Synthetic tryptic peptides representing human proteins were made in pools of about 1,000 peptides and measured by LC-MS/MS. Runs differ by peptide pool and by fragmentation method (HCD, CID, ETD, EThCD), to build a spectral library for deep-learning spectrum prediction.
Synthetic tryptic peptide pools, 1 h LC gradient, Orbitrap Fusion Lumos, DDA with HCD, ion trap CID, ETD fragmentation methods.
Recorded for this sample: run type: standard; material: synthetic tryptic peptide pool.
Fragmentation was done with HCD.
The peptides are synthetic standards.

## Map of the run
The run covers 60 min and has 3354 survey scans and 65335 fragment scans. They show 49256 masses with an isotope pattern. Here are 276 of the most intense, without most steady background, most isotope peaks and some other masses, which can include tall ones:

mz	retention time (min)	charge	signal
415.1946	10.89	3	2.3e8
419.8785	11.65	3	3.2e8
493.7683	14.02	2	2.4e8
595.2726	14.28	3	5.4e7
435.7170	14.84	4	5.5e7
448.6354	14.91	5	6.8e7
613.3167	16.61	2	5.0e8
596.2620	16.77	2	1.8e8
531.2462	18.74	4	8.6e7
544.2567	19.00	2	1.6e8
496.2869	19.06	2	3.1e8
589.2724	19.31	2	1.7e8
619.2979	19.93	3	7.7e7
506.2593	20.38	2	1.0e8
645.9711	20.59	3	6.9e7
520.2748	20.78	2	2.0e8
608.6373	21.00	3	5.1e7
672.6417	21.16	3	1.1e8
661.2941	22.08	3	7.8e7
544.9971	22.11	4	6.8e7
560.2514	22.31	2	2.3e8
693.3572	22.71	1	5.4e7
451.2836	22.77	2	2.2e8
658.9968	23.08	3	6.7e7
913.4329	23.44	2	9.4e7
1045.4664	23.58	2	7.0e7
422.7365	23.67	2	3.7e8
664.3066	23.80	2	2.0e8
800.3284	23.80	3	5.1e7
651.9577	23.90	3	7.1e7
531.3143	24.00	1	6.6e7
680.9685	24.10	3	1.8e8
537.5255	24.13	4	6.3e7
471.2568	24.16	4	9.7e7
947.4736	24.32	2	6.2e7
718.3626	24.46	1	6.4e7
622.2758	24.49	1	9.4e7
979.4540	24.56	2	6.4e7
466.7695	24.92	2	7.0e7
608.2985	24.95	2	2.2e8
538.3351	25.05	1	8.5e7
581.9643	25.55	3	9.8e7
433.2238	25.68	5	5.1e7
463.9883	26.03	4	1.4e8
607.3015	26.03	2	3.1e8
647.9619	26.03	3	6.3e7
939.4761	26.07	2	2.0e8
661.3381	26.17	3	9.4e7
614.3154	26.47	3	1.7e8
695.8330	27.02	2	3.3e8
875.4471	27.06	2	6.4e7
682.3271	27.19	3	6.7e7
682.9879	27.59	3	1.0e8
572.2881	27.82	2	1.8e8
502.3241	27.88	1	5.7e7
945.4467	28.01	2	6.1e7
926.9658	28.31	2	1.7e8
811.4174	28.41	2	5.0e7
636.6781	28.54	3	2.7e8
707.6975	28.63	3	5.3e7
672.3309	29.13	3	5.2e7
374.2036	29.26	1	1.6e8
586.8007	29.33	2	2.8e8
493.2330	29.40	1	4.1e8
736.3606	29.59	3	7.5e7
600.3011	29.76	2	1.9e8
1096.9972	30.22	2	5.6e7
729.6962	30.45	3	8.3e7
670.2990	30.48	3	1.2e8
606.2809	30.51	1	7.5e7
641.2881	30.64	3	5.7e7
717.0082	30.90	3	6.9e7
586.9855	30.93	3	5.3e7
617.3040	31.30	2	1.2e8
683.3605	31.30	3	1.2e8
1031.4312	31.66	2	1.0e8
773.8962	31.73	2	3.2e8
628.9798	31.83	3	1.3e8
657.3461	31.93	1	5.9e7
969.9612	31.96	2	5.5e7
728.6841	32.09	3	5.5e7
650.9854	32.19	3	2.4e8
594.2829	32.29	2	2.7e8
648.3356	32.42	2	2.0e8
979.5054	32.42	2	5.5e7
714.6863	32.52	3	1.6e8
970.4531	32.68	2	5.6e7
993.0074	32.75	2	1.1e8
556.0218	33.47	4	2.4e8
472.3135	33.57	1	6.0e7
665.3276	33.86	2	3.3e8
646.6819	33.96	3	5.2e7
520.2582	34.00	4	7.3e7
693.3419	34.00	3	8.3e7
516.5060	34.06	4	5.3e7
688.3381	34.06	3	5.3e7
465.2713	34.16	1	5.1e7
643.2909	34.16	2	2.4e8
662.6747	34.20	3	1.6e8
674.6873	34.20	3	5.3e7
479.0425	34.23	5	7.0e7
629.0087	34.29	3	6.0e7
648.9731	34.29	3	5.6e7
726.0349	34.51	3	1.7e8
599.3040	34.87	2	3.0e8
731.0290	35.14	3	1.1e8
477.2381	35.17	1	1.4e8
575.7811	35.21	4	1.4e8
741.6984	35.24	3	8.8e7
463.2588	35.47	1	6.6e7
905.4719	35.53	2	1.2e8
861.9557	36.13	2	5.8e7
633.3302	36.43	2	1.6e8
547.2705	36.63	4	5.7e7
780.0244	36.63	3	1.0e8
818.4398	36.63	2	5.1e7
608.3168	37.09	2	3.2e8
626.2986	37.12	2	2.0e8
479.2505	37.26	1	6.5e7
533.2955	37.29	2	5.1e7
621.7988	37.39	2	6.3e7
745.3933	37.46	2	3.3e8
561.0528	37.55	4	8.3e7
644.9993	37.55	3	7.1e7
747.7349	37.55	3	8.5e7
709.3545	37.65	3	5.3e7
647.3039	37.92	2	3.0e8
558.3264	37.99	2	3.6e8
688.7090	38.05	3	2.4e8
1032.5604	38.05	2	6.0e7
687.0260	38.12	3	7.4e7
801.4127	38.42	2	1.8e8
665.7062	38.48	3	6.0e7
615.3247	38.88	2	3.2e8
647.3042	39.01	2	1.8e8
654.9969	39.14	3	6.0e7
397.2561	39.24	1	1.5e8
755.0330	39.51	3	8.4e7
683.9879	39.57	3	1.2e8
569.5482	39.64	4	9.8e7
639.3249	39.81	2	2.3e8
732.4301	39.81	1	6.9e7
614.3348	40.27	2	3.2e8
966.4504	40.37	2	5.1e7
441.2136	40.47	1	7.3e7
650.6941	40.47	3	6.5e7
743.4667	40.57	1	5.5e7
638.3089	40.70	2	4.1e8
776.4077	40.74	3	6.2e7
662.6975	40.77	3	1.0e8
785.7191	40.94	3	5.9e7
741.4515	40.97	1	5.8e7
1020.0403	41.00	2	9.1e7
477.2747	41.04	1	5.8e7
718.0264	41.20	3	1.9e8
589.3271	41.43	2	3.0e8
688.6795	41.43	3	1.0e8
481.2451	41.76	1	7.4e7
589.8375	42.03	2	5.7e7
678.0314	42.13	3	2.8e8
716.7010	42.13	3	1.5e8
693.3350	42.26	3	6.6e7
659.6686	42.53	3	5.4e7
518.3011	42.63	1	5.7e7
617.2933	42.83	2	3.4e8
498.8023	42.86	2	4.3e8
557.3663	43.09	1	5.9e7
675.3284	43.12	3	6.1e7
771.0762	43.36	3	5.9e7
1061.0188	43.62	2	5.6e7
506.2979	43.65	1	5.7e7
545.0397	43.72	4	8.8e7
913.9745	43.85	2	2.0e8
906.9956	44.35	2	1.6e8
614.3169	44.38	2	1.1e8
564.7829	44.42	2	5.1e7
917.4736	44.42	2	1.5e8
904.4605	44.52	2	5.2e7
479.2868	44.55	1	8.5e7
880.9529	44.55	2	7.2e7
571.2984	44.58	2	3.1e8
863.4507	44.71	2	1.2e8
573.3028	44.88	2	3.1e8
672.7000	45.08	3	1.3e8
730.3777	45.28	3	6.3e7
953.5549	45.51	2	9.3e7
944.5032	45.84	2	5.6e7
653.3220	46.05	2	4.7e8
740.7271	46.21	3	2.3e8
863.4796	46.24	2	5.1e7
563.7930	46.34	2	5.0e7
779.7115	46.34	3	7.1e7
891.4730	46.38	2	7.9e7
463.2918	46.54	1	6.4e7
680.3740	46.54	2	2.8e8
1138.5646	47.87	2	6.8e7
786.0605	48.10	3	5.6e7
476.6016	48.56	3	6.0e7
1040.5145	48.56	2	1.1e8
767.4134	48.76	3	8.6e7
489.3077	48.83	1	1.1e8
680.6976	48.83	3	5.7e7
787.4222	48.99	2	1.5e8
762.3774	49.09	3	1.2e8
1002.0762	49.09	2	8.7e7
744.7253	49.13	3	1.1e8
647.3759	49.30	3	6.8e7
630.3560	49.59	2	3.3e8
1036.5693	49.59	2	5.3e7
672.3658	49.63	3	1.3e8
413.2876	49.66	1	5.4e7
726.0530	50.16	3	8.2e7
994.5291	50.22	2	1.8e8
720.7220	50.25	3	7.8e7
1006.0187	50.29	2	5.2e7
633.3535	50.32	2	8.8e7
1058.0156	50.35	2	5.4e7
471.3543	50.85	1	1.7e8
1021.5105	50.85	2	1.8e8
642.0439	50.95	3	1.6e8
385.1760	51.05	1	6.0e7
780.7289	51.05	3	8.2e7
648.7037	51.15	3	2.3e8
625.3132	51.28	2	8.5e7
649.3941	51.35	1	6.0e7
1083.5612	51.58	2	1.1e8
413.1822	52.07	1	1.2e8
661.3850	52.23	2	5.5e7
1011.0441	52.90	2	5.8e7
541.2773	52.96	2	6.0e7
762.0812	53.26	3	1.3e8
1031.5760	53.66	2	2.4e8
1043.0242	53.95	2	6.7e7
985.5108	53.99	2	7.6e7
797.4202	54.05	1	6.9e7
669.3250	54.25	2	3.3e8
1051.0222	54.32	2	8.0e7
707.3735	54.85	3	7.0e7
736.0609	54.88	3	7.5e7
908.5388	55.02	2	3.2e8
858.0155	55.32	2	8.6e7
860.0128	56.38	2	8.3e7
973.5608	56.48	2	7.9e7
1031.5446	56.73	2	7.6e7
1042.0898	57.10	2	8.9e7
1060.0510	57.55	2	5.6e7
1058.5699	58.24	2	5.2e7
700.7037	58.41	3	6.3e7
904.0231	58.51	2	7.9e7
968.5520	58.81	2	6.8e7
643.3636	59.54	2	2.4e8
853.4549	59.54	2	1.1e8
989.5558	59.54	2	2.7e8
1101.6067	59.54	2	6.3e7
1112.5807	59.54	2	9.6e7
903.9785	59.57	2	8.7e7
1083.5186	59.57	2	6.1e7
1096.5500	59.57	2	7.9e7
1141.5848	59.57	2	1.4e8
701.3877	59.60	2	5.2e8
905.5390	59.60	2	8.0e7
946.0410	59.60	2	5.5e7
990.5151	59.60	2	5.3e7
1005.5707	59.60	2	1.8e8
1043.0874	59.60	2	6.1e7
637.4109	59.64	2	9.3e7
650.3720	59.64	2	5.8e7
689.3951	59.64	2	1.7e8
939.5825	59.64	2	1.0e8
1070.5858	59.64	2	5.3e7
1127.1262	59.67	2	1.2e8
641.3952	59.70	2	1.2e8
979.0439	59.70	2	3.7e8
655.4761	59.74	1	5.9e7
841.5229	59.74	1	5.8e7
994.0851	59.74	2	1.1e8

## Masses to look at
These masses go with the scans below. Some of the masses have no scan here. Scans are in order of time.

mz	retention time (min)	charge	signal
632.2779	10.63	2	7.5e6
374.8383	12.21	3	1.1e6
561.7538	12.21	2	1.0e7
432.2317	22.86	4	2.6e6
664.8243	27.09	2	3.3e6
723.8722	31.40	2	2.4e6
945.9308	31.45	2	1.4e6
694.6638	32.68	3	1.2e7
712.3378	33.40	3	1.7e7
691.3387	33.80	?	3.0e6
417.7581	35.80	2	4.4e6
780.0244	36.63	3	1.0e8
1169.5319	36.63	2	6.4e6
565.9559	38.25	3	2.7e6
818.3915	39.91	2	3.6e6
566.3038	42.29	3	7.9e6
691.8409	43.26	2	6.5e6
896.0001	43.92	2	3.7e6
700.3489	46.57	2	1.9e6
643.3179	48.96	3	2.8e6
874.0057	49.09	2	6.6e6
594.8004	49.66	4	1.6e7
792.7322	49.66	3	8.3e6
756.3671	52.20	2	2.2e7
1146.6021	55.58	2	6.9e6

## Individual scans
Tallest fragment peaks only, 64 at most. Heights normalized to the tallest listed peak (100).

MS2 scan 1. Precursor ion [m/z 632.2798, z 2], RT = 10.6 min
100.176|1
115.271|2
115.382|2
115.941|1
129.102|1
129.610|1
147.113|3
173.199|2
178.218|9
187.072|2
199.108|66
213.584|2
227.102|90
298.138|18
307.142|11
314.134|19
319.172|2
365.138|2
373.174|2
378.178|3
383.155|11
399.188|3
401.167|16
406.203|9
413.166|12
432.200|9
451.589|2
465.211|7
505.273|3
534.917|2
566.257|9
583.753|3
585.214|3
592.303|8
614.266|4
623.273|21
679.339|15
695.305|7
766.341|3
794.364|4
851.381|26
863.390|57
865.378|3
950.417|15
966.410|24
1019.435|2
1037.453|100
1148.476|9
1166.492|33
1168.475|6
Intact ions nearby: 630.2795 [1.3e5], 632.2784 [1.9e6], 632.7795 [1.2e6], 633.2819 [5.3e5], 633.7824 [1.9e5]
Peak identities: y10 at 1037.453; b2 at 227.102; a2 at 199.108; y8 at 863.390; y11 at 1166.492; precursor-H2O++ at 623.273; b3 at 314.134; int PAE at 298.138; b4 at 401.167; y9 at 950.417; b4-H2O at 383.155; y2 at 307.142; y5 at 566.257; y11-H2O at 1148.476; y8++ at 432.200; y4 at 465.211; y6 at 695.305; y11++ at 583.753; y3 at 378.178; y1 at 147.113; int PAET at 399.188; y7 at 766.341; y10-H2O at 1019.435; a4 at 373.174; y1-H2O at 129.102
Candidate: PESSPAETSAC[Carbamidomethyl]K
Conf.: high
Close rivals: none

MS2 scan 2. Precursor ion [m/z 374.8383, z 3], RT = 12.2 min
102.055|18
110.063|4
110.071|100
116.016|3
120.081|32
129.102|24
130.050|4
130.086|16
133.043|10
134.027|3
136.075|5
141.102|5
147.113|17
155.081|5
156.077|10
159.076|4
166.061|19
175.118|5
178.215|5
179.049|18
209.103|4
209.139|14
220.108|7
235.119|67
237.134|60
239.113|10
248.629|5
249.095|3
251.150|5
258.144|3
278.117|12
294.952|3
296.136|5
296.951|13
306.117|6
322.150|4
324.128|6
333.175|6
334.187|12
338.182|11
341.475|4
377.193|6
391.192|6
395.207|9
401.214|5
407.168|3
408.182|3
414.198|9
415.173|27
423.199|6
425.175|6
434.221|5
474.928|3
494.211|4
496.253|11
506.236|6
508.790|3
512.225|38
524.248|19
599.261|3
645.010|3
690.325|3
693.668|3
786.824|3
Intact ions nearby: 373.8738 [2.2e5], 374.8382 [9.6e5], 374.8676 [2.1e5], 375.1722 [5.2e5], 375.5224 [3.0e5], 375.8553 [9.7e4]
Peak identities: immonium H at 110.071; int PH at 235.119; b2 at 237.134; y4 at 512.225; y3 at 415.173; b5 at 524.248; y1 at 179.049; immonium E at 102.055; a2 at 209.139; int PHV at 334.187; y2 at 278.117; b3 at 338.182; a5 at 496.253; immonium C(cam) at 133.043; int HT at 239.113; b4 at 395.207; b8-H2O++ at 414.198; int HTGE at 425.175; b8++ at 423.199; b4-H2O at 377.193; b5-H2O at 506.236; int HTG at 296.136; int TG at 159.076; int SPH at 322.150; b2-H2O++ at 110.063; y4-H2O at 494.211; b7-H2O at 690.325; y5 at 599.261
Candidate: VHTGESPHVC[Carbamidomethyl]
Conf.: high
Close rivals: none

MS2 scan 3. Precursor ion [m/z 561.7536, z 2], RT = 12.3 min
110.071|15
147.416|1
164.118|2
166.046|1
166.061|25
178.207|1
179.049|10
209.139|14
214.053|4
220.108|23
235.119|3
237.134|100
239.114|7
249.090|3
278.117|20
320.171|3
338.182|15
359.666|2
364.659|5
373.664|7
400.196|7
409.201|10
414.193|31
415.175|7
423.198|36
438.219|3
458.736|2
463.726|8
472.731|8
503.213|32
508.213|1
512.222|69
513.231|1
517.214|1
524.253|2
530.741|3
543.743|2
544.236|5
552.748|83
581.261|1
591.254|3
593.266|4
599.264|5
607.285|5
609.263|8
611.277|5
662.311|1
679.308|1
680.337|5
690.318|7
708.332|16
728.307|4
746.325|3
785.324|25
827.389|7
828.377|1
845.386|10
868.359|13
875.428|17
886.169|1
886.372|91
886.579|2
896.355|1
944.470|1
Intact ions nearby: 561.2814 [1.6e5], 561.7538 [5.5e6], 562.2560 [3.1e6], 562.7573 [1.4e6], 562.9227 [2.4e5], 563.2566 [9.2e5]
Same neutral mass as scan 2, in a different charge state and at about the same time. Recurring here: scan 2's b3, b5, b8++, y1, y2, y3, y4 and y5.
Peak identities: b2 at 237.134; y8 at 886.372; precursor-H2O++ at 552.748; y4 at 512.222; b8++ at 423.198; y9-H2O++ at 503.213; b8-H2O++ at 414.193; y7 at 785.324; y2 at 278.117; b7 at 708.332; b3 at 338.182; immonium H at 110.071; a2 at 209.139; y8-H2O at 868.359; y1 at 179.049; b8 at 845.386; b9++ at 472.731; b9-H2O++ at 463.726; y3 at 415.175; b7-H2O at 690.318; int HT at 239.114; a7 at 680.337; y5 at 599.264; y6++ at 364.659; b6 at 611.277; y6 at 728.307; b6-H2O at 593.266; b3-H2O at 320.171; int PH at 235.119; b5 at 524.253; y4 iso1 at 513.231
Candidate: VHTGESPHVC[Carbamidomethyl]
Conf.: high
Close rivals: none

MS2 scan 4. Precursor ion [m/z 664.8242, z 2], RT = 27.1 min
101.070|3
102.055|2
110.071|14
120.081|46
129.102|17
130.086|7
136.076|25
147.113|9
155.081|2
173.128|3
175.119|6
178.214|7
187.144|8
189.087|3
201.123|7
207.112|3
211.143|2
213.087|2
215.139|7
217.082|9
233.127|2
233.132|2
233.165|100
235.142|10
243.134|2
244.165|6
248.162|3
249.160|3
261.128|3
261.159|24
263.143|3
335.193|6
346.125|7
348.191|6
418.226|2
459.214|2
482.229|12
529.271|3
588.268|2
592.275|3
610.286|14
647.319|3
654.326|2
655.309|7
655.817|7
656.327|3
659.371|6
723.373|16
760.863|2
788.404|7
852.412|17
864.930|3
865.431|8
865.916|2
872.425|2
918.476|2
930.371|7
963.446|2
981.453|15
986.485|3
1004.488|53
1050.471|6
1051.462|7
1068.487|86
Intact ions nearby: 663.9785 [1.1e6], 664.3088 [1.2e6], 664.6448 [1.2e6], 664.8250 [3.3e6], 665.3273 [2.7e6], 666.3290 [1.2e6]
Peak identities: a2 at 233.165; y9 at 1068.487; y9-CH4SO at 1004.488; immonium F at 120.081; b2 at 261.159; y1-H2O at 129.102; y7 at 852.412; y6 at 723.373; y8 at 981.453; y5 at 610.286; y4 at 482.229; int SE at 217.082; y1 at 147.113; int EI-CO at 215.139; y7-CH4SO at 788.404; int SEE at 346.125; y9-NH3 at 1051.462; y1-NH3 at 130.086; precursor-H2O++ at 655.817; int IS at 201.123; y9-H2O at 1050.471; y3 at 335.193; b3 at 348.191; y6-CH4SO at 659.371; int ST at 189.087; precursor-H2O++ iso1 at 656.327; immonium Q at 101.070; int IS-CO at 173.128; y2 at 248.162; y5-H2O at 592.275; int ISEE at 459.214; y8-H2O at 963.446; y4-CH4SO at 418.226; b5-H2O at 588.268; immonium E at 102.055; int EI at 243.134
Candidate: FISEEIQM[Oxidation]STK
Conf.: high
Close rivals: none

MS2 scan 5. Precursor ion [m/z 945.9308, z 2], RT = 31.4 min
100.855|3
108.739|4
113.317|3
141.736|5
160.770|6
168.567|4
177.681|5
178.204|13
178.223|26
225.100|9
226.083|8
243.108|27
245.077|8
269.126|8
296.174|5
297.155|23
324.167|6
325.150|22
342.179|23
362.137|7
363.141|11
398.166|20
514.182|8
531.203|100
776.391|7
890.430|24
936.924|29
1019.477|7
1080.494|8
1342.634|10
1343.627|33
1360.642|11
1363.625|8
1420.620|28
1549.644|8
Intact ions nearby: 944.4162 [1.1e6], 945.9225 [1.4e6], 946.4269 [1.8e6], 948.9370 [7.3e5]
Peak identities: y5 at 531.203; b13-NH3 at 1343.627; precursor-H2O++ at 936.924; y14 at 1420.620; b2 at 243.108; b3 at 342.179; b3-NH3 at 325.150; int EPGN at 398.166; b13 at 1360.642; b13-H2O at 1342.634; b2-H2O at 225.100; int PGN at 269.126; y15 at 1549.644; y2-H2O at 245.077; y5-NH3 at 514.182; y13 at 1363.625; b2-NH3 at 226.083; y10 at 1080.494; b3-H2O at 324.167
Candidate: QNVEGGPEGLHLEPGNED
Conf.: fairly high
Close rivals: none

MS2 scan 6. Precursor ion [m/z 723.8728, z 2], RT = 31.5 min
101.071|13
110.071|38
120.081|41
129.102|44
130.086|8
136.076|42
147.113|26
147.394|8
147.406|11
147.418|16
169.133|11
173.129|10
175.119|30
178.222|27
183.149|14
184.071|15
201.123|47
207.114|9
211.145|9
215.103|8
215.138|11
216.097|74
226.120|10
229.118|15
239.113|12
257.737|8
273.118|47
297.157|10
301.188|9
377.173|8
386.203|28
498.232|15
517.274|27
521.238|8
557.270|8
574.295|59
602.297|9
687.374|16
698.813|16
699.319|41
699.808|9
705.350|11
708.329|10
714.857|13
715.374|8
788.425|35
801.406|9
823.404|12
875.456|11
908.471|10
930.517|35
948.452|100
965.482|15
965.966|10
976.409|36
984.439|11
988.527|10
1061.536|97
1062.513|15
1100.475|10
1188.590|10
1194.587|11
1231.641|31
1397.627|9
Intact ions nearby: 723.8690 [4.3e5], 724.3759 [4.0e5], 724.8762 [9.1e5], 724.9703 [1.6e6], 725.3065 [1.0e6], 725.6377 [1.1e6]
Peak identities: y9 at 948.452; y10 at 1061.536; b2 at 216.097; y6 at 574.295; b3 at 273.118; y8 at 788.425; y12 at 1231.641; b4 at 386.203; y5 at 517.274; y7 at 687.374; precursor-H2O++ at 714.857; int GPA at 226.120; y6-NH3 at 557.270
Candidate: NTGIIC[Carbamidomethyl]TIGPASRS
Conf.: high
Close rivals: none

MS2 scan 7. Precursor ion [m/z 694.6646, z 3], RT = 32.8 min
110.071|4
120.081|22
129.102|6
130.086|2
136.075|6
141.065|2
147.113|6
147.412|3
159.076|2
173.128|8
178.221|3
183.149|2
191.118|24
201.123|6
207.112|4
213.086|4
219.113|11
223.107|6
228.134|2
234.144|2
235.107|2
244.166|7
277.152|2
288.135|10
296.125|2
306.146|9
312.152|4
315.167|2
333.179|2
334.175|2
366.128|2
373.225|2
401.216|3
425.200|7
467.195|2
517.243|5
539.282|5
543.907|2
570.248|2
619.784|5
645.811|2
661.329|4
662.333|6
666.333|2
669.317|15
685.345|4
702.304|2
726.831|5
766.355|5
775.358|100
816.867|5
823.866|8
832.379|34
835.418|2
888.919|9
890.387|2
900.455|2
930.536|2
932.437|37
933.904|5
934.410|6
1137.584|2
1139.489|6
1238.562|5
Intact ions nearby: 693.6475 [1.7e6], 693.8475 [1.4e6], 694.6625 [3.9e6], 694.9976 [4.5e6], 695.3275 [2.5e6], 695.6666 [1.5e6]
Peak identities: y13++ at 775.358; y16++ at 932.437; y14++ at 832.379; a2 at 191.118; immonium F at 120.081; y11++ at 669.317; b2 at 219.113; b3-H2O at 288.135; b3 at 306.146; y15++ at 888.919; y14-NH3++ at 823.866; int SL-CO at 173.128; y1 at 147.113; int SL at 201.123; y9 at 1139.489; y1-H2O at 129.102; y12++ at 726.831; y10++ at 619.784; y10 at 1238.562; y13-H2O++ at 766.355; int PD at 213.086; b12-H2O++ at 685.345; int PDV at 312.152; int FS-CO at 207.112; b4-H2O at 401.216; y3-H2O at 315.167; y9++ at 570.248; int TG at 159.076; int FS at 235.107; int LN at 228.134; y1-NH3 at 130.086; int TG-H2O at 141.065; y3 at 333.179
Candidate: AFSLNPDVVC[Carbamidomethyl]QRTC[Carbamidomethyl]TGEK
Conf.: high
Close rivals: none

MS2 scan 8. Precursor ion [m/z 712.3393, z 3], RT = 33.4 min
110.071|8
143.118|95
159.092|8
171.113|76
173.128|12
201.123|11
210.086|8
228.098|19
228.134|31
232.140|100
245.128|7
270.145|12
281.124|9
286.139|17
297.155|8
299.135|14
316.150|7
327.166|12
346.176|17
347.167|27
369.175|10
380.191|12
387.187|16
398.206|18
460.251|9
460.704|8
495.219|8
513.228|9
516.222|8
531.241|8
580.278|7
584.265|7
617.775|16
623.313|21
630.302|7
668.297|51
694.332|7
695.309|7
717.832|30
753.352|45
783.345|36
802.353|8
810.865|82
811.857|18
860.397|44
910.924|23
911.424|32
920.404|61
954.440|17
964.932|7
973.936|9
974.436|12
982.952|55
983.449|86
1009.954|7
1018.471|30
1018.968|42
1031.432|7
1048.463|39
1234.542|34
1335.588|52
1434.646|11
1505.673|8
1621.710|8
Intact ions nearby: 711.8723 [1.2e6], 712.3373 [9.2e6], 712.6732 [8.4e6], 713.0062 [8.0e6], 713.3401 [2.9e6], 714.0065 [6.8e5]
Peak identities: y2 at 232.140; a2 at 143.118; y17++ iso1 at 983.449; y13++ at 810.865; b2 at 171.113; y7 at 920.404; y17++ at 982.952; y10 at 1335.588; y10++ at 668.297; y12++ at 753.352; y14++ at 860.397; y18++ iso1 at 1018.968; y8 at 1048.463; y6 at 783.345; y9 at 1234.542; y15++ iso1 at 911.424; b3 at 228.134; y11++ at 717.832; y18++ at 1018.471; y3 at 347.167; y15++ at 910.924; y5 at 623.313; b5-H2O at 398.206; y16++ at 954.440; int VDA at 286.139; int TVDA at 387.187; y9++ at 617.775; int TV-CO at 173.128; y17-NH3++ at 974.436; y11 at 1434.646; int TV at 201.123; y4 at 460.251; y17-H2O++ at 973.936; b4-H2O at 297.155; y8-NH3++ at 516.222; immonium W at 159.092; y7++ at 460.704; immonium H at 110.071; y13-NH3++ at 802.353; y18-NH3++ at 1009.954; int TVD at 316.150; y8-NH3 at 1031.432
Candidate: VAGSTVDAVTWQHC[Carbamidomethyl]YIDGR
Conf.: high
Close rivals: none

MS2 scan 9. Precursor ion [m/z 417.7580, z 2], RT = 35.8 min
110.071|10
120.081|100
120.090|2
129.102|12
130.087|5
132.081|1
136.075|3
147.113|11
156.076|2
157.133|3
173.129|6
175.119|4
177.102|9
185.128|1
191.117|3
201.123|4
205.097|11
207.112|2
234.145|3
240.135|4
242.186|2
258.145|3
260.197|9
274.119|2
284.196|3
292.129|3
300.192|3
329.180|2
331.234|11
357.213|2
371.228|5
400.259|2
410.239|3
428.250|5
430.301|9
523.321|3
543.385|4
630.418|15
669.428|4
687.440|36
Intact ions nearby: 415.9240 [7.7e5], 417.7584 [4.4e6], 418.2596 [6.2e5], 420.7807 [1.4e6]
Peak identities: immonium F at 120.081; y7 at 687.440; y6 at 630.418; y1-H2O at 129.102; y3 at 331.234; y1 at 147.113; b2 at 205.097; y4 at 430.301; a2 at 177.102; y2 at 260.197; int SL-CO at 173.129; y1-NH3 at 130.087; int SLVA at 371.228; y7-H2O at 669.428; int GSL-H2O at 240.135; y5 at 543.385; int SL at 201.123; int AL-CO at 157.133; int SLV at 300.192; int GSL at 258.145; int LVA at 284.196; b3 at 292.129; int GSLV at 357.213; b3-H2O at 274.119; y2-H2O at 242.186; int AL at 185.128
Candidate: FGSLVALK
Conf.: high
Close rivals: none

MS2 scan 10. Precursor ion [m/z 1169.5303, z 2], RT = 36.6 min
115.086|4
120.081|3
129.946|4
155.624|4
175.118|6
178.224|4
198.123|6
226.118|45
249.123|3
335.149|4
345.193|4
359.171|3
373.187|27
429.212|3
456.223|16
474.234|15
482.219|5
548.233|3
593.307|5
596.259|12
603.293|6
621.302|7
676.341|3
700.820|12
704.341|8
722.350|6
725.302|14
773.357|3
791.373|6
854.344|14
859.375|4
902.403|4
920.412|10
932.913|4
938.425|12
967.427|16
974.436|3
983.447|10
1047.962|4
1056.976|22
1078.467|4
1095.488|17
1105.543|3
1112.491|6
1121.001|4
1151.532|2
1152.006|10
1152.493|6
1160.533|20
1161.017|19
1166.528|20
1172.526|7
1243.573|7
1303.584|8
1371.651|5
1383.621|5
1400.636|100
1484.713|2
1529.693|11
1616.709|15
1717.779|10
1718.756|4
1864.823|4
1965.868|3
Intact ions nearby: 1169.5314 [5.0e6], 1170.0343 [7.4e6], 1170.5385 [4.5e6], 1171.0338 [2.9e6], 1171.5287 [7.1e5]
Peak identities: y11 at 1400.636; b2 at 226.118; b3 at 373.187; y17++ at 1056.976; y9 at 1166.528; precursor-H2O++ at 1160.533; precursor-NH3++ at 1161.017; y8 at 1095.488; y7 at 967.427; b4-H2O at 456.223; y13 at 1616.709; b4 at 474.234; y6 at 854.344; y5 at 725.302; y11++ at 700.820; b8 at 938.425; y4 at 596.259; y16++ at 983.447; b8-H2O at 920.412; b6-H2O at 704.341; y10 at 1303.584; b10 at 1172.526; b11 at 1243.573; b5 at 621.302; b6 at 722.350; b7-H2O at 791.373; b5-H2O at 603.293; y1 at 175.118; a2 at 198.123; y18-NH3++ at 1112.491; y11-NH3 at 1383.621; a5 at 593.307; y3 at 482.219; a3 at 345.193; y8-NH3 at 1078.467; y15++ at 932.913; y18++ at 1121.001; y2 at 335.149; y17-H2O++ at 1047.962; y14++ at 859.375; y15 at 1864.823; int PHAQLE at 676.341; int FT at 249.123; immonium F at 120.081; y16 at 1965.868; y16-H2O++ at 974.436; b13 at 1484.713
Candidate: PQFTFTSEPHAQLEENFC[Carbamidomethyl]R
Conf.: high
Close rivals: none

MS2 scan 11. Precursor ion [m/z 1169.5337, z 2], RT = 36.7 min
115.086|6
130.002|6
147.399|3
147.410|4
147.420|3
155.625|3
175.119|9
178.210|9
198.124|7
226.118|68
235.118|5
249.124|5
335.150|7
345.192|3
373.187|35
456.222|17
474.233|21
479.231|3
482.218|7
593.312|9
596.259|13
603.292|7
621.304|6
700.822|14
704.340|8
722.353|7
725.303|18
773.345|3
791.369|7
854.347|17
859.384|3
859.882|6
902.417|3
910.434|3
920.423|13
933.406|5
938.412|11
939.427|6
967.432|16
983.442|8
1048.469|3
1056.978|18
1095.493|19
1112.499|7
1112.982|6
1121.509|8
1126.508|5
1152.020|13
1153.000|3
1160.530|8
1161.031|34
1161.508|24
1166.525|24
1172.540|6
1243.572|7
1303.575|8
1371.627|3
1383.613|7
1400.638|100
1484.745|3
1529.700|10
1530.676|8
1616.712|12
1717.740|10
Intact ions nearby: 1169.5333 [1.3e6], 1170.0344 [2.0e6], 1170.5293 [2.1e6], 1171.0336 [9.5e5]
The same precursor as scan 10 and at about the same time. Recurring here: scan 10's y9, y10, y11, y11++, y13, y14++, y16++ and y17++.
Peak identities: y11 at 1400.638; b2 at 226.118; b3 at 373.187; y9 at 1166.525; b4 at 474.233; y8 at 1095.493; y5 at 725.303; y17++ at 1056.978; b4-H2O at 456.222; y6 at 854.347; y7 at 967.432; y11++ at 700.822; b8-H2O at 920.423; y4 at 596.259; y13 at 1616.712; a5 at 593.312; y1 at 175.119; b6-H2O at 704.340; y16++ at 983.442; y10 at 1303.575; precursor-H2O++ at 1160.530; a2 at 198.124; b5-H2O at 603.292; y2 at 335.150; y11-NH3 at 1383.613; b6 at 722.353; b11 at 1243.572; y18-NH3++ at 1112.499; y3 at 482.218; b7-H2O at 791.369; y14++ iso1 at 859.882; y18-NH3++ iso1 at 1112.982; b5 at 621.304; b10 at 1172.540; int FT at 249.124; int PH at 235.118; y17-NH3++ at 1048.469; a3 at 345.192; y14++ at 859.384; b12 at 1371.627
Candidate: PQFTFTSEPHAQLEENFC[Carbamidomethyl]R
Conf.: high
Close rivals: none

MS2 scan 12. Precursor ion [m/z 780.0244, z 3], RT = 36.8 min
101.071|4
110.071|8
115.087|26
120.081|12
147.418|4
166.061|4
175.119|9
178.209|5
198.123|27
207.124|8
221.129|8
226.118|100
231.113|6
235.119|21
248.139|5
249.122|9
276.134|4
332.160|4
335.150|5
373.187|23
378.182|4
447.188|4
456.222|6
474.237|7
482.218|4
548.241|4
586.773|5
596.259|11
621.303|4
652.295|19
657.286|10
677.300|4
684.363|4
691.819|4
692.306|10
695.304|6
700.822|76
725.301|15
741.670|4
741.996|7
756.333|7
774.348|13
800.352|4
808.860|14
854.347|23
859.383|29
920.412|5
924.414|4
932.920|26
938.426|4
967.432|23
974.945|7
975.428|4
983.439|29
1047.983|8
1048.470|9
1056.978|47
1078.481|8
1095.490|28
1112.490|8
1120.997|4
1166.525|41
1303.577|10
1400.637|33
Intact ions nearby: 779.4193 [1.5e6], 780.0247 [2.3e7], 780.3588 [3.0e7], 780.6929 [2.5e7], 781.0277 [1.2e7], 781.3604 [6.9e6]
Same neutral mass as scan 11, at another charge and at about the same time. Shared peaks include scan 11's y8, y9, y10, y11, y11++, y14++, y16++ and y17++.
Peak identities: b2 at 226.118; y11++ at 700.822; y17++ at 1056.978; y9 at 1166.525; y11 at 1400.637; y16++ at 983.439; y14++ at 859.383; y8 at 1095.490; a2 at 198.123; y15++ at 932.920; y7 at 967.432; b3 at 373.187; y6 at 854.347; int PH at 235.119; y10++ at 652.295; y5 at 725.301; y13++ at 808.860; precursor-NH3+++ at 774.348; immonium F at 120.081; y4 at 596.259; y10 at 1303.577; y11-NH3++ at 692.306; y17-NH3++ at 1048.470; int FT at 249.122; y1 at 175.119; y18-NH3++ at 1112.490; int PH-CO at 207.124; immonium H at 110.071; int FT-CO at 221.129; b4 at 474.237; y12-H2O++ at 756.333; b4-H2O at 456.222; int FT-H2O at 231.113; b10++ at 586.773; int QF-CO at 248.139; y2 at 335.150; b8-H2O at 920.412; y11-H2O++ at 691.819; y13-NH3++ at 800.352; b5 at 621.303; b8 at 938.426; immonium Q at 101.071; int QF at 276.134; y3 at 482.218; y18++ at 1120.997
Candidate: PQFTFTSEPHAQLEENFC[Carbamidomethyl]R
Conf.: high
Close rivals: none

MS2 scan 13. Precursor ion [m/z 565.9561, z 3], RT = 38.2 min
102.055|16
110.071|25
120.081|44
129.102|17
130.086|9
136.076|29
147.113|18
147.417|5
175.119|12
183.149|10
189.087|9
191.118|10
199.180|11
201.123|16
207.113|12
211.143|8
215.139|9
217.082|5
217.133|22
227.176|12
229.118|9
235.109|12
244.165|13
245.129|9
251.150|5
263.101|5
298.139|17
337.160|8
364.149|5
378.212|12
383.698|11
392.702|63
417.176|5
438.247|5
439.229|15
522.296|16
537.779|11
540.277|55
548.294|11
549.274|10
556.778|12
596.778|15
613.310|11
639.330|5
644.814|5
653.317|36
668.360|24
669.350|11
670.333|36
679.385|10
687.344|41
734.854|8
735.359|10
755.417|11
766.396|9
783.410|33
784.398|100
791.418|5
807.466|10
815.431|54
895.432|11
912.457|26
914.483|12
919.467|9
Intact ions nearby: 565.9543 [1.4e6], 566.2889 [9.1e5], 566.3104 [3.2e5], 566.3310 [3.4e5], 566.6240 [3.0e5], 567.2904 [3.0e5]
Peak identities: y6 at 784.398; y6++ at 392.702; y4 at 540.277; immonium F at 120.081; y5 at 687.344; b6 at 670.333; b7 at 783.410; immonium Y at 136.076; b8 at 912.457; immonium H at 110.071; int PF-CO at 217.133; immonium E at 102.055; y3 at 439.229; y1 at 175.119; a7 at 755.417; b7-NH3++ at 383.698; b8-NH3 at 895.432; b5 at 613.310; b7-NH3 at 766.396; int PF at 245.129; b3 at 337.160; int HL at 251.150
Candidate: QAHLYGLEPFTTYR
Conf.: high
Close rivals: none

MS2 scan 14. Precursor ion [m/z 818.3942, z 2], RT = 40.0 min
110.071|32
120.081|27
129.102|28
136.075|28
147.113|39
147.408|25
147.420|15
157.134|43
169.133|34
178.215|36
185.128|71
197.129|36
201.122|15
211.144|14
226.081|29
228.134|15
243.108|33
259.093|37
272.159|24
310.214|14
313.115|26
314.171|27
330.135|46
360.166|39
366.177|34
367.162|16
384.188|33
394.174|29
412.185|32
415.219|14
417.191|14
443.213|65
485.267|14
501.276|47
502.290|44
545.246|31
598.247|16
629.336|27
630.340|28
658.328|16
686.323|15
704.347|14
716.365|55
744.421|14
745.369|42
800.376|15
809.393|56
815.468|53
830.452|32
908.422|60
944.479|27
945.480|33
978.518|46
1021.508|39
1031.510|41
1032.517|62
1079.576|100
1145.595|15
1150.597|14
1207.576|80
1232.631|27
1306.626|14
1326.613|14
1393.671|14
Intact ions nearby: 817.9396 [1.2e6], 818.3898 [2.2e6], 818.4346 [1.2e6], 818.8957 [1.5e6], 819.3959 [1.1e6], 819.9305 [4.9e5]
Peak identities: y11 at 1207.576; y8 at 908.422; precursor-H2O++ at 809.393; b3 at 330.135; y7 at 745.369; y3 at 360.166; y9 at 1021.508; b2 at 243.108; b4-NH3 at 412.185; immonium H at 110.071; y5 at 545.246; b2-NH3 at 226.081; immonium Y at 136.075; immonium F at 120.081; b3-NH3 at 313.115; y6 at 658.328; b6-NH3 at 598.247; y13 at 1393.671; y4 at 417.191; y12 at 1306.626
Candidate: QNSVGEIYSLQGHGF
Conf.: high
Close rivals: none

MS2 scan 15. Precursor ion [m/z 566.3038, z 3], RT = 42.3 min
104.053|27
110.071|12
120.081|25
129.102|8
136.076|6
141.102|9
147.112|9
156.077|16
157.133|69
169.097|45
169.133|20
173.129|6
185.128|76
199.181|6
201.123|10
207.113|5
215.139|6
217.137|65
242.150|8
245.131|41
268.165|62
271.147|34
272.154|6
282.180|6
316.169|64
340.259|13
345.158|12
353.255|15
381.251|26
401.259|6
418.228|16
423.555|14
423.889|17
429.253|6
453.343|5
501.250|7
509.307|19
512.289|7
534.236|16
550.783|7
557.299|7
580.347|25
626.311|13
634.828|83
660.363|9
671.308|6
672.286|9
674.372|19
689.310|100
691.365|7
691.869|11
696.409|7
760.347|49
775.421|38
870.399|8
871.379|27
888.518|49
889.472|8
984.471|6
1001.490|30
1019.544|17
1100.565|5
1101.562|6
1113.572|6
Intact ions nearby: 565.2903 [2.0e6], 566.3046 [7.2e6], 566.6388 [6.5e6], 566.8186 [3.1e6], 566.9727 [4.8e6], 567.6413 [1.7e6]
Peak identities: y6 at 689.310; y12++ at 634.828; b2 at 185.128; a2 at 157.133; int LM-CO at 217.137; b3 at 316.169; int PAV at 268.165; y7 at 760.347; int PA at 169.097; int LM at 245.131; y9 at 1001.490; y8-NH3 at 871.379; immonium M at 104.053; int LPAV at 381.251; int PAVLQA at 580.347; int PAVLQ at 509.307; int PGNHQ at 534.236; y1 at 156.077; y12-NH3++ at 626.311; y6++ at 345.158; immonium H at 110.071; y13++ iso1 at 691.869; int PA-CO at 141.102; y6-NH3 at 672.286; int LQ at 242.150; y13++ at 691.365; y10++ at 550.783; y9++ at 501.250; b7 at 696.409; int LPA at 282.180; b4 at 429.253; a4 at 401.259; y9-NH3 at 984.471; y10 iso1 at 1101.562; y10 at 1100.565
Candidate: ALMLPAVLQAPGNHQH
Conf.: high
Close rivals: none

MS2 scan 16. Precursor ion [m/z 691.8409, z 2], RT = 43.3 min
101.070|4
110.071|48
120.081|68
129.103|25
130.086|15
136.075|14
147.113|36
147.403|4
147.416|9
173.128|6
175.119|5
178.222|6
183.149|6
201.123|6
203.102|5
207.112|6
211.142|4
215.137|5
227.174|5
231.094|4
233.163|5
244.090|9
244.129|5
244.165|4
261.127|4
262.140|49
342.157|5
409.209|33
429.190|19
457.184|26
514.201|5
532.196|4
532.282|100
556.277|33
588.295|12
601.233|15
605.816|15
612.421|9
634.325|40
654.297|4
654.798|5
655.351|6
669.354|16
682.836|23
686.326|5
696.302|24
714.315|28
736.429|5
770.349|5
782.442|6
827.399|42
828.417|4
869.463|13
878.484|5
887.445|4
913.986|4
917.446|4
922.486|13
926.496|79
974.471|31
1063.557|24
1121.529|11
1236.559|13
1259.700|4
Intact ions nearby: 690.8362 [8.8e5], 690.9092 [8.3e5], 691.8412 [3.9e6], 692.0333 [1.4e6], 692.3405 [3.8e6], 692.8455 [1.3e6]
Peak identities: y9++ at 532.282; y8 at 926.496; immonium F at 120.081; y2 at 262.140; immonium H at 110.071; b8 at 827.399; y11++ at 634.325; y1 at 147.113; y3 at 409.209; y4 at 556.277; b9 at 974.471; b7 at 714.315; b4 at 457.184; y1-H2O at 129.103; b7-H2O at 696.302; y9 at 1063.557; precursor-H2O++ at 682.836; a4 at 429.190; y5 at 669.354; y10++ at 605.816; b6 at 601.233; y1-NH3 at 130.086; b11 at 1236.559; y7 at 869.463; b10 at 1121.529; int SI-CO at 173.128; int SI at 201.123; y6 at 782.442; b5 at 514.201; a7 at 686.326; y2-H2O at 244.129; int II at 227.174; int GFH at 342.157
Candidate: DGFHGSIIFFDK
Conf.: high
Close rivals: none

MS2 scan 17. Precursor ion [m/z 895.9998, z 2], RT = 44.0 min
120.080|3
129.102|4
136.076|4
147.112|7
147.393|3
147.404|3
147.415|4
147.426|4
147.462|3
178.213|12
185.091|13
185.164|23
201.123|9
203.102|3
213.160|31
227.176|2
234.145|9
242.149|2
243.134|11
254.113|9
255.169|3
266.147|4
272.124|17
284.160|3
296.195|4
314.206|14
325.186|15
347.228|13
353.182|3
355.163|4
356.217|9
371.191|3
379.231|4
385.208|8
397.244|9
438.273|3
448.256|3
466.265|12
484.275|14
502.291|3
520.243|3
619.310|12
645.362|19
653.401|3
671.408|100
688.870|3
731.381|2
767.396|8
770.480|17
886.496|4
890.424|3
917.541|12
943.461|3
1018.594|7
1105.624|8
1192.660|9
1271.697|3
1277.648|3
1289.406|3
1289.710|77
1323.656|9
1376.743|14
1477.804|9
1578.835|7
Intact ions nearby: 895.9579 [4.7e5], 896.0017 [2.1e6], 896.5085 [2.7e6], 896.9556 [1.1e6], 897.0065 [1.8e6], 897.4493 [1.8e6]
Peak identities: y6 at 671.408; y12 at 1289.710; b2 at 213.160; a2 at 185.164; y12++ at 645.362; y7 at 770.480; int SPS at 272.124; int PNI at 325.186; y13 at 1376.743; b3 at 314.206; b5-H2O at 484.275; int SP at 185.091; y3 at 347.228; y8 at 917.541; int PSSTFV at 619.310; y2 at 234.145; int VT at 201.123; b4-H2O at 397.244; y14 at 1477.804; y11 at 1192.660; int SPS-H2O at 254.113; y10 at 1105.624; y1 at 147.112; y9 at 1018.594; y15 at 1578.835; b3-H2O at 296.195; y1-H2O at 129.102; int PNIL at 438.273; int PSSTF at 520.243; y6-H2O at 653.401; immonium F at 120.080; int TT at 203.102; y12-H2O at 1271.697; y13++ at 688.870; b5 at 502.291; int IL at 227.176
Candidate: IVTTSPSSTFVPNILSK
Conf.: high
Close rivals: none

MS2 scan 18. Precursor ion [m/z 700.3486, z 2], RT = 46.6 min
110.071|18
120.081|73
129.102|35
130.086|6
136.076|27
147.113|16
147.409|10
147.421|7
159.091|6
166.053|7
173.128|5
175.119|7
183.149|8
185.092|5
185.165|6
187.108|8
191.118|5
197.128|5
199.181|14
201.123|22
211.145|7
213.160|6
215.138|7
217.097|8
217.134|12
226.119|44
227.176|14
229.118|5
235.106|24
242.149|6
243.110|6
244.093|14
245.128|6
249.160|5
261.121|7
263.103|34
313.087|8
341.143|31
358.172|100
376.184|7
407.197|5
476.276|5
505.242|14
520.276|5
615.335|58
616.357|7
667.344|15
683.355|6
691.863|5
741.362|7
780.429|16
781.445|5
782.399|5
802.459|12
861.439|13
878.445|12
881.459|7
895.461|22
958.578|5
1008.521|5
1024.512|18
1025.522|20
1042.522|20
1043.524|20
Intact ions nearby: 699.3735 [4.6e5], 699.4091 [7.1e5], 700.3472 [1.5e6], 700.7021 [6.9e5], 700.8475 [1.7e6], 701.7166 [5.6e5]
Peak identities: y3 at 358.172; immonium F at 120.081; int PQ at 226.119; b2 at 263.103; y3-NH3 at 341.143; immonium Y at 136.076; a2 at 235.106; b7 at 895.461; int DI-CO at 201.123; b8 iso1 at 1043.524; b8 at 1042.522; b8-NH3 at 1025.522; y8 at 1024.512; y4 at 505.242; y2-NH3 at 244.093; y7 at 861.439; int FP-CO at 217.134; b7-NH3 at 878.445; y2 at 261.121; b3 at 376.184; y2-H2O at 243.110; int FP at 245.128; int DI at 229.118; int IYDK at 520.276; int YDK at 407.197
Candidate: FDIYDKLFPQN
Conf.: high
Close rivals: none

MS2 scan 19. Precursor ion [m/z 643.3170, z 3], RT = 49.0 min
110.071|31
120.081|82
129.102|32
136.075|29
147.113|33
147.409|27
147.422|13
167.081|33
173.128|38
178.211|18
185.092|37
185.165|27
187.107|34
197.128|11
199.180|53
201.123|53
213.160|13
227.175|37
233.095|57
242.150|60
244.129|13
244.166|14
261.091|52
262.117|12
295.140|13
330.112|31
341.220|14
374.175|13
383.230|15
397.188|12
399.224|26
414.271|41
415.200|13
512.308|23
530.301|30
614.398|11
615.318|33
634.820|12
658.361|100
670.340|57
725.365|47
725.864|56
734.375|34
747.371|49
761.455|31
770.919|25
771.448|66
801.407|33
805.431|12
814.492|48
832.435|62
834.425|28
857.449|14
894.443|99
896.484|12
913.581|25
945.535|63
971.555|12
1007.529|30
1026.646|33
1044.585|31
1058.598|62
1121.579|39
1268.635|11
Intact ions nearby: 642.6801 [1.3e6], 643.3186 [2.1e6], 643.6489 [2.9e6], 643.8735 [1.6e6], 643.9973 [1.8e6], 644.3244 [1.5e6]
Peak identities: y7 at 894.443; immonium F at 120.081; a2 at 233.095; y11++ at 670.340; y12-NH3++ at 725.864; b2 at 261.091; y6 at 747.371; y12-H2O++ at 725.365; y9 at 1121.579; y12++ at 734.375; y1 at 147.113; y1-H2O at 129.102; immonium H at 110.071; b3-H2O at 330.112; y8 at 1007.529; y14++ at 834.425; y10++ at 634.820; b11 at 1268.635
Candidate: EMSLQAFNIFSQHTFK
Conf.: high
Close rivals: none

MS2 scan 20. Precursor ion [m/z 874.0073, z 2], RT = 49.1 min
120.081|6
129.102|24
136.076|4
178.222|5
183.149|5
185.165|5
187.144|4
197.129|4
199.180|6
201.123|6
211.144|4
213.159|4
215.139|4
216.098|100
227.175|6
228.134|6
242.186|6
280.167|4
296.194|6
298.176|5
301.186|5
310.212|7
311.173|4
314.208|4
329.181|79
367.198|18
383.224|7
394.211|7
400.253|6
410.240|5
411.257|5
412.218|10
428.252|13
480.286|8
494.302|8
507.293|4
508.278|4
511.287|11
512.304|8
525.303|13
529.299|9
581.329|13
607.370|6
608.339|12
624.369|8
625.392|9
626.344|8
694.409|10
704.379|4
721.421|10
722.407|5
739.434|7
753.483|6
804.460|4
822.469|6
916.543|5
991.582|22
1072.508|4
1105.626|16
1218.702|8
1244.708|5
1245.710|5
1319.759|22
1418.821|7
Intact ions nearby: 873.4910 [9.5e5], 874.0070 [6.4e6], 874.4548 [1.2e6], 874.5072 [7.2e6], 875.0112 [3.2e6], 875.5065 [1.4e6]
Peak identities: b2 at 216.098; b3 at 329.181; y12 at 1319.759; y9 at 991.582; y3 at 367.198; y10 at 1105.626; y5 at 581.329; b4 at 428.252; b5-H2O at 511.287; int INPS at 412.218; y6 at 694.409; b5 at 529.299; int PSIITL at 625.392; b6-H2O at 624.369; int PSIIT at 512.304; y11 at 1218.702; y4 at 480.286; y13 at 1418.821; int LVT-H2O at 296.194; int II at 227.175; a4 at 400.253; int NL at 228.134; int II-CO at 199.180; int LK at 242.186; int VT at 201.123; b4-H2O at 410.240; int PSII at 411.257; int LV-CO at 185.165; int PSI at 298.176; a3 at 301.186; int TI-CO at 187.144; immonium Y at 136.076; int TI-H2O at 197.129; int LV at 213.159; int PSI-H2O at 280.167; int TI at 215.139; b3-H2O at 311.173; int LVT at 314.208
Candidate: TNLVTINPSIITLKYG
Conf.: high
Close rivals: none

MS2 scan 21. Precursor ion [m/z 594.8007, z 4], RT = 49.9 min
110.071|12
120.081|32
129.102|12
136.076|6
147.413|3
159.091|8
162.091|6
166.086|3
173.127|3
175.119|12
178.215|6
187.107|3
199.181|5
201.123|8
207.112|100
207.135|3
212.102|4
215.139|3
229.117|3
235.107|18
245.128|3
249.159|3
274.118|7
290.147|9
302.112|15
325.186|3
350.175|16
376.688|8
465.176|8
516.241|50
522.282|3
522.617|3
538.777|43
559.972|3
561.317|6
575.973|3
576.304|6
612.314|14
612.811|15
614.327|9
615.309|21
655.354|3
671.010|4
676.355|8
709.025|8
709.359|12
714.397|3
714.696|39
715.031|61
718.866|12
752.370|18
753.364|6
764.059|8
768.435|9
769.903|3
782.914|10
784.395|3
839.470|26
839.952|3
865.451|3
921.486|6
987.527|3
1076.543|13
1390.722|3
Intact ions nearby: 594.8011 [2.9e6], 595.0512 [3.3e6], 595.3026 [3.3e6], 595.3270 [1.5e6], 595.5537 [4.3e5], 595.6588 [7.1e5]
Peak identities: a2 at 207.112; y17+++ iso1 at 715.031; y4 at 516.241; y9++ at 538.777; y17+++ at 714.696; immonium F at 120.081; y5 at 615.309; b2 at 235.107; y6 at 752.370; int DW at 302.112; y10++ iso1 at 612.811; y10++ at 612.314; y9 at 1076.543; immonium H at 110.071; y1 at 175.119; y12++ at 718.866; y13++ at 782.914; y2 at 290.147; y15+++ at 614.327; y6++ at 376.688; y16+++ at 676.355; immonium W at 159.091; int DWY at 465.176; int DW-CO at 274.118; y6 iso1 at 753.364; int PNLHV at 561.317; immonium Y at 136.076; int PN at 212.102; int PNL at 325.186; y14+++ at 559.972; y13+++ iso1 at 522.617; y7 at 865.451; y13+++ at 522.282; int FP at 245.128
Candidate: SFDWYLKNVFPNLHVPEDR
Conf.: high
Close rivals: none

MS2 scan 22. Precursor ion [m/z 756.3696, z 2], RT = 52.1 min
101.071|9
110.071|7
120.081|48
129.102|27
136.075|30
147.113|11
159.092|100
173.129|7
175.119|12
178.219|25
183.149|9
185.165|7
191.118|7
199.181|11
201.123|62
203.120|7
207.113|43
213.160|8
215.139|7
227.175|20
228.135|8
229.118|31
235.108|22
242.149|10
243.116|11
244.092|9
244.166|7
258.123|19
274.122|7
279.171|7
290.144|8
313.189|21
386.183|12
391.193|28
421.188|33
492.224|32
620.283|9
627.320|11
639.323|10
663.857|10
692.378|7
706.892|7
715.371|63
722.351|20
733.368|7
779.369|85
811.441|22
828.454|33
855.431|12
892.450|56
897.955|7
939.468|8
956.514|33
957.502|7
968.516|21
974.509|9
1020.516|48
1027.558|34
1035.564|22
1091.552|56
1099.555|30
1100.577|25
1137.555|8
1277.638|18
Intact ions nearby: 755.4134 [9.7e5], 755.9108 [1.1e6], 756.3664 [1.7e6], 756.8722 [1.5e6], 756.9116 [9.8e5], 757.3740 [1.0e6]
Peak identities: immonium W at 159.092; y7 at 779.369; y7-CH4SO at 715.371; y10 at 1091.552; y8 at 892.450; y9 at 1020.516; immonium F at 120.081; a2 at 207.113; y10-CH4SO at 1027.558; b3 at 421.188; y9-CH4SO at 956.514; y8-CH4SO at 828.454; b4 at 492.224; y3 at 391.193; b2 at 235.108; int AQL at 313.189; y6 at 722.351; int WA at 258.123; y11 at 1277.638; int WAQ at 386.183; y11++ at 639.323; int QL at 242.149; immonium Q at 101.071; b5 at 620.283; y2 at 290.144; y9-CH4SO iso1 at 957.502; b6 at 733.368; int LT at 215.139
Candidate: SFWAQLGM[Oxidation]ALTRD
Conf.: high
Close rivals: none

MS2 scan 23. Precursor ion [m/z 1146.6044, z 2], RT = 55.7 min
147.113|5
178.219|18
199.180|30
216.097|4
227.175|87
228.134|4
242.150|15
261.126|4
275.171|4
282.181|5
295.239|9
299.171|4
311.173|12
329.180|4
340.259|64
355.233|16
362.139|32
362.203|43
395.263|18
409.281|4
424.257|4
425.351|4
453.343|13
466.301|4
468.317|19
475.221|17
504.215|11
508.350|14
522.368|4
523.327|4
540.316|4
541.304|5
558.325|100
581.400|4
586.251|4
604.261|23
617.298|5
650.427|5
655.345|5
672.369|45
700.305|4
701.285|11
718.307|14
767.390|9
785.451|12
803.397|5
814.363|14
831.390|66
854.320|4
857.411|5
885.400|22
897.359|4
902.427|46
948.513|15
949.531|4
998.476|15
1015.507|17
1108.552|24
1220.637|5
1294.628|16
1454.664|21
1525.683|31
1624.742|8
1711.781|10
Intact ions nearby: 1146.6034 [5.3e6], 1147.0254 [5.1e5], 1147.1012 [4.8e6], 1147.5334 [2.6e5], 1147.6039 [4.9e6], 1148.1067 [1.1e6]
Peak identities: y5 at 558.325; b2 at 227.175; b3 at 340.259; y6 at 672.369; y3 at 362.203; y12 at 1525.683; a2 at 199.180; y9 at 1108.552; y11 at 1454.664; int LLLQ at 468.317; int LLQ at 355.233; y10 at 1294.628; y8 at 948.513; int LQ at 242.150; b4 at 453.343; y7 at 785.451; int NPV at 311.173; y14 at 1711.781; y6-NH3 at 655.345; y1 at 147.113; b6-H2O at 650.427; int QS at 216.097; y5-H2O at 540.316; b5 at 581.400; int LN at 228.134; int LQS at 329.180; y8 iso1 at 949.531; a4 at 425.351; int LNPV at 424.257; y2 at 275.171
Candidate: ILLLQSVAC[Carbamidomethyl]WC[Carbamidomethyl]YLNPVSQK
Conf.: high
Close rivals: none

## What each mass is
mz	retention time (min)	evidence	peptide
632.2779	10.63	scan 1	PESSPAETSAC[Carbamidomethyl]K
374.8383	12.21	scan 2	VHTGESPHVC[Carbamidomethyl]
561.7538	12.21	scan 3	VHTGESPHVC[Carbamidomethyl]
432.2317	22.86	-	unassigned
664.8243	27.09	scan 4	FISEEIQM[Oxidation]STK
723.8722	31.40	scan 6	NTGIIC[Carbamidomethyl]TIGPASRS
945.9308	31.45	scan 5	QNVEGGPEGLHLEPGNED
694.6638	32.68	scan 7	AFSLNPDVVC[Carbamidomethyl]QRTC[Carbamidomethyl]TGEK
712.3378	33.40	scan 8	VAGSTVDAVTWQHC[Carbamidomethyl]YIDGR
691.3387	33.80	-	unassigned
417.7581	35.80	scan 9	FGSLVALK
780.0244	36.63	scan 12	PQFTFTSEPHAQLEENFC[Carbamidomethyl]R
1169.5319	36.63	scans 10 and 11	PQFTFTSEPHAQLEENFC[Carbamidomethyl]R
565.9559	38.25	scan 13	QAHLYGLEPFTTYR
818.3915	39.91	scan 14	QNSVGEIYSLQGHGF
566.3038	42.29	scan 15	ALMLPAVLQAPGNHQH
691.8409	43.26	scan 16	DGFHGSIIFFDK
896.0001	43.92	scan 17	IVTTSPSSTFVPNILSK
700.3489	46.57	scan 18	FDIYDKLFPQN
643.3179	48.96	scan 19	EMSLQAFNIFSQHTFK
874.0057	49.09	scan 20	TNLVTINPSIITLKYG
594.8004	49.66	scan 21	SFDWYLKNVFPNLHVPEDR
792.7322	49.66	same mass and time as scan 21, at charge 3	SFDWYLKNVFPNLHVPEDR
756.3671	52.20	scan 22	SFWAQLGM[Oxidation]ALTRD
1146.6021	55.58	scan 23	ILLLQSVAC[Carbamidomethyl]WC[Carbamidomethyl]YLNPVSQK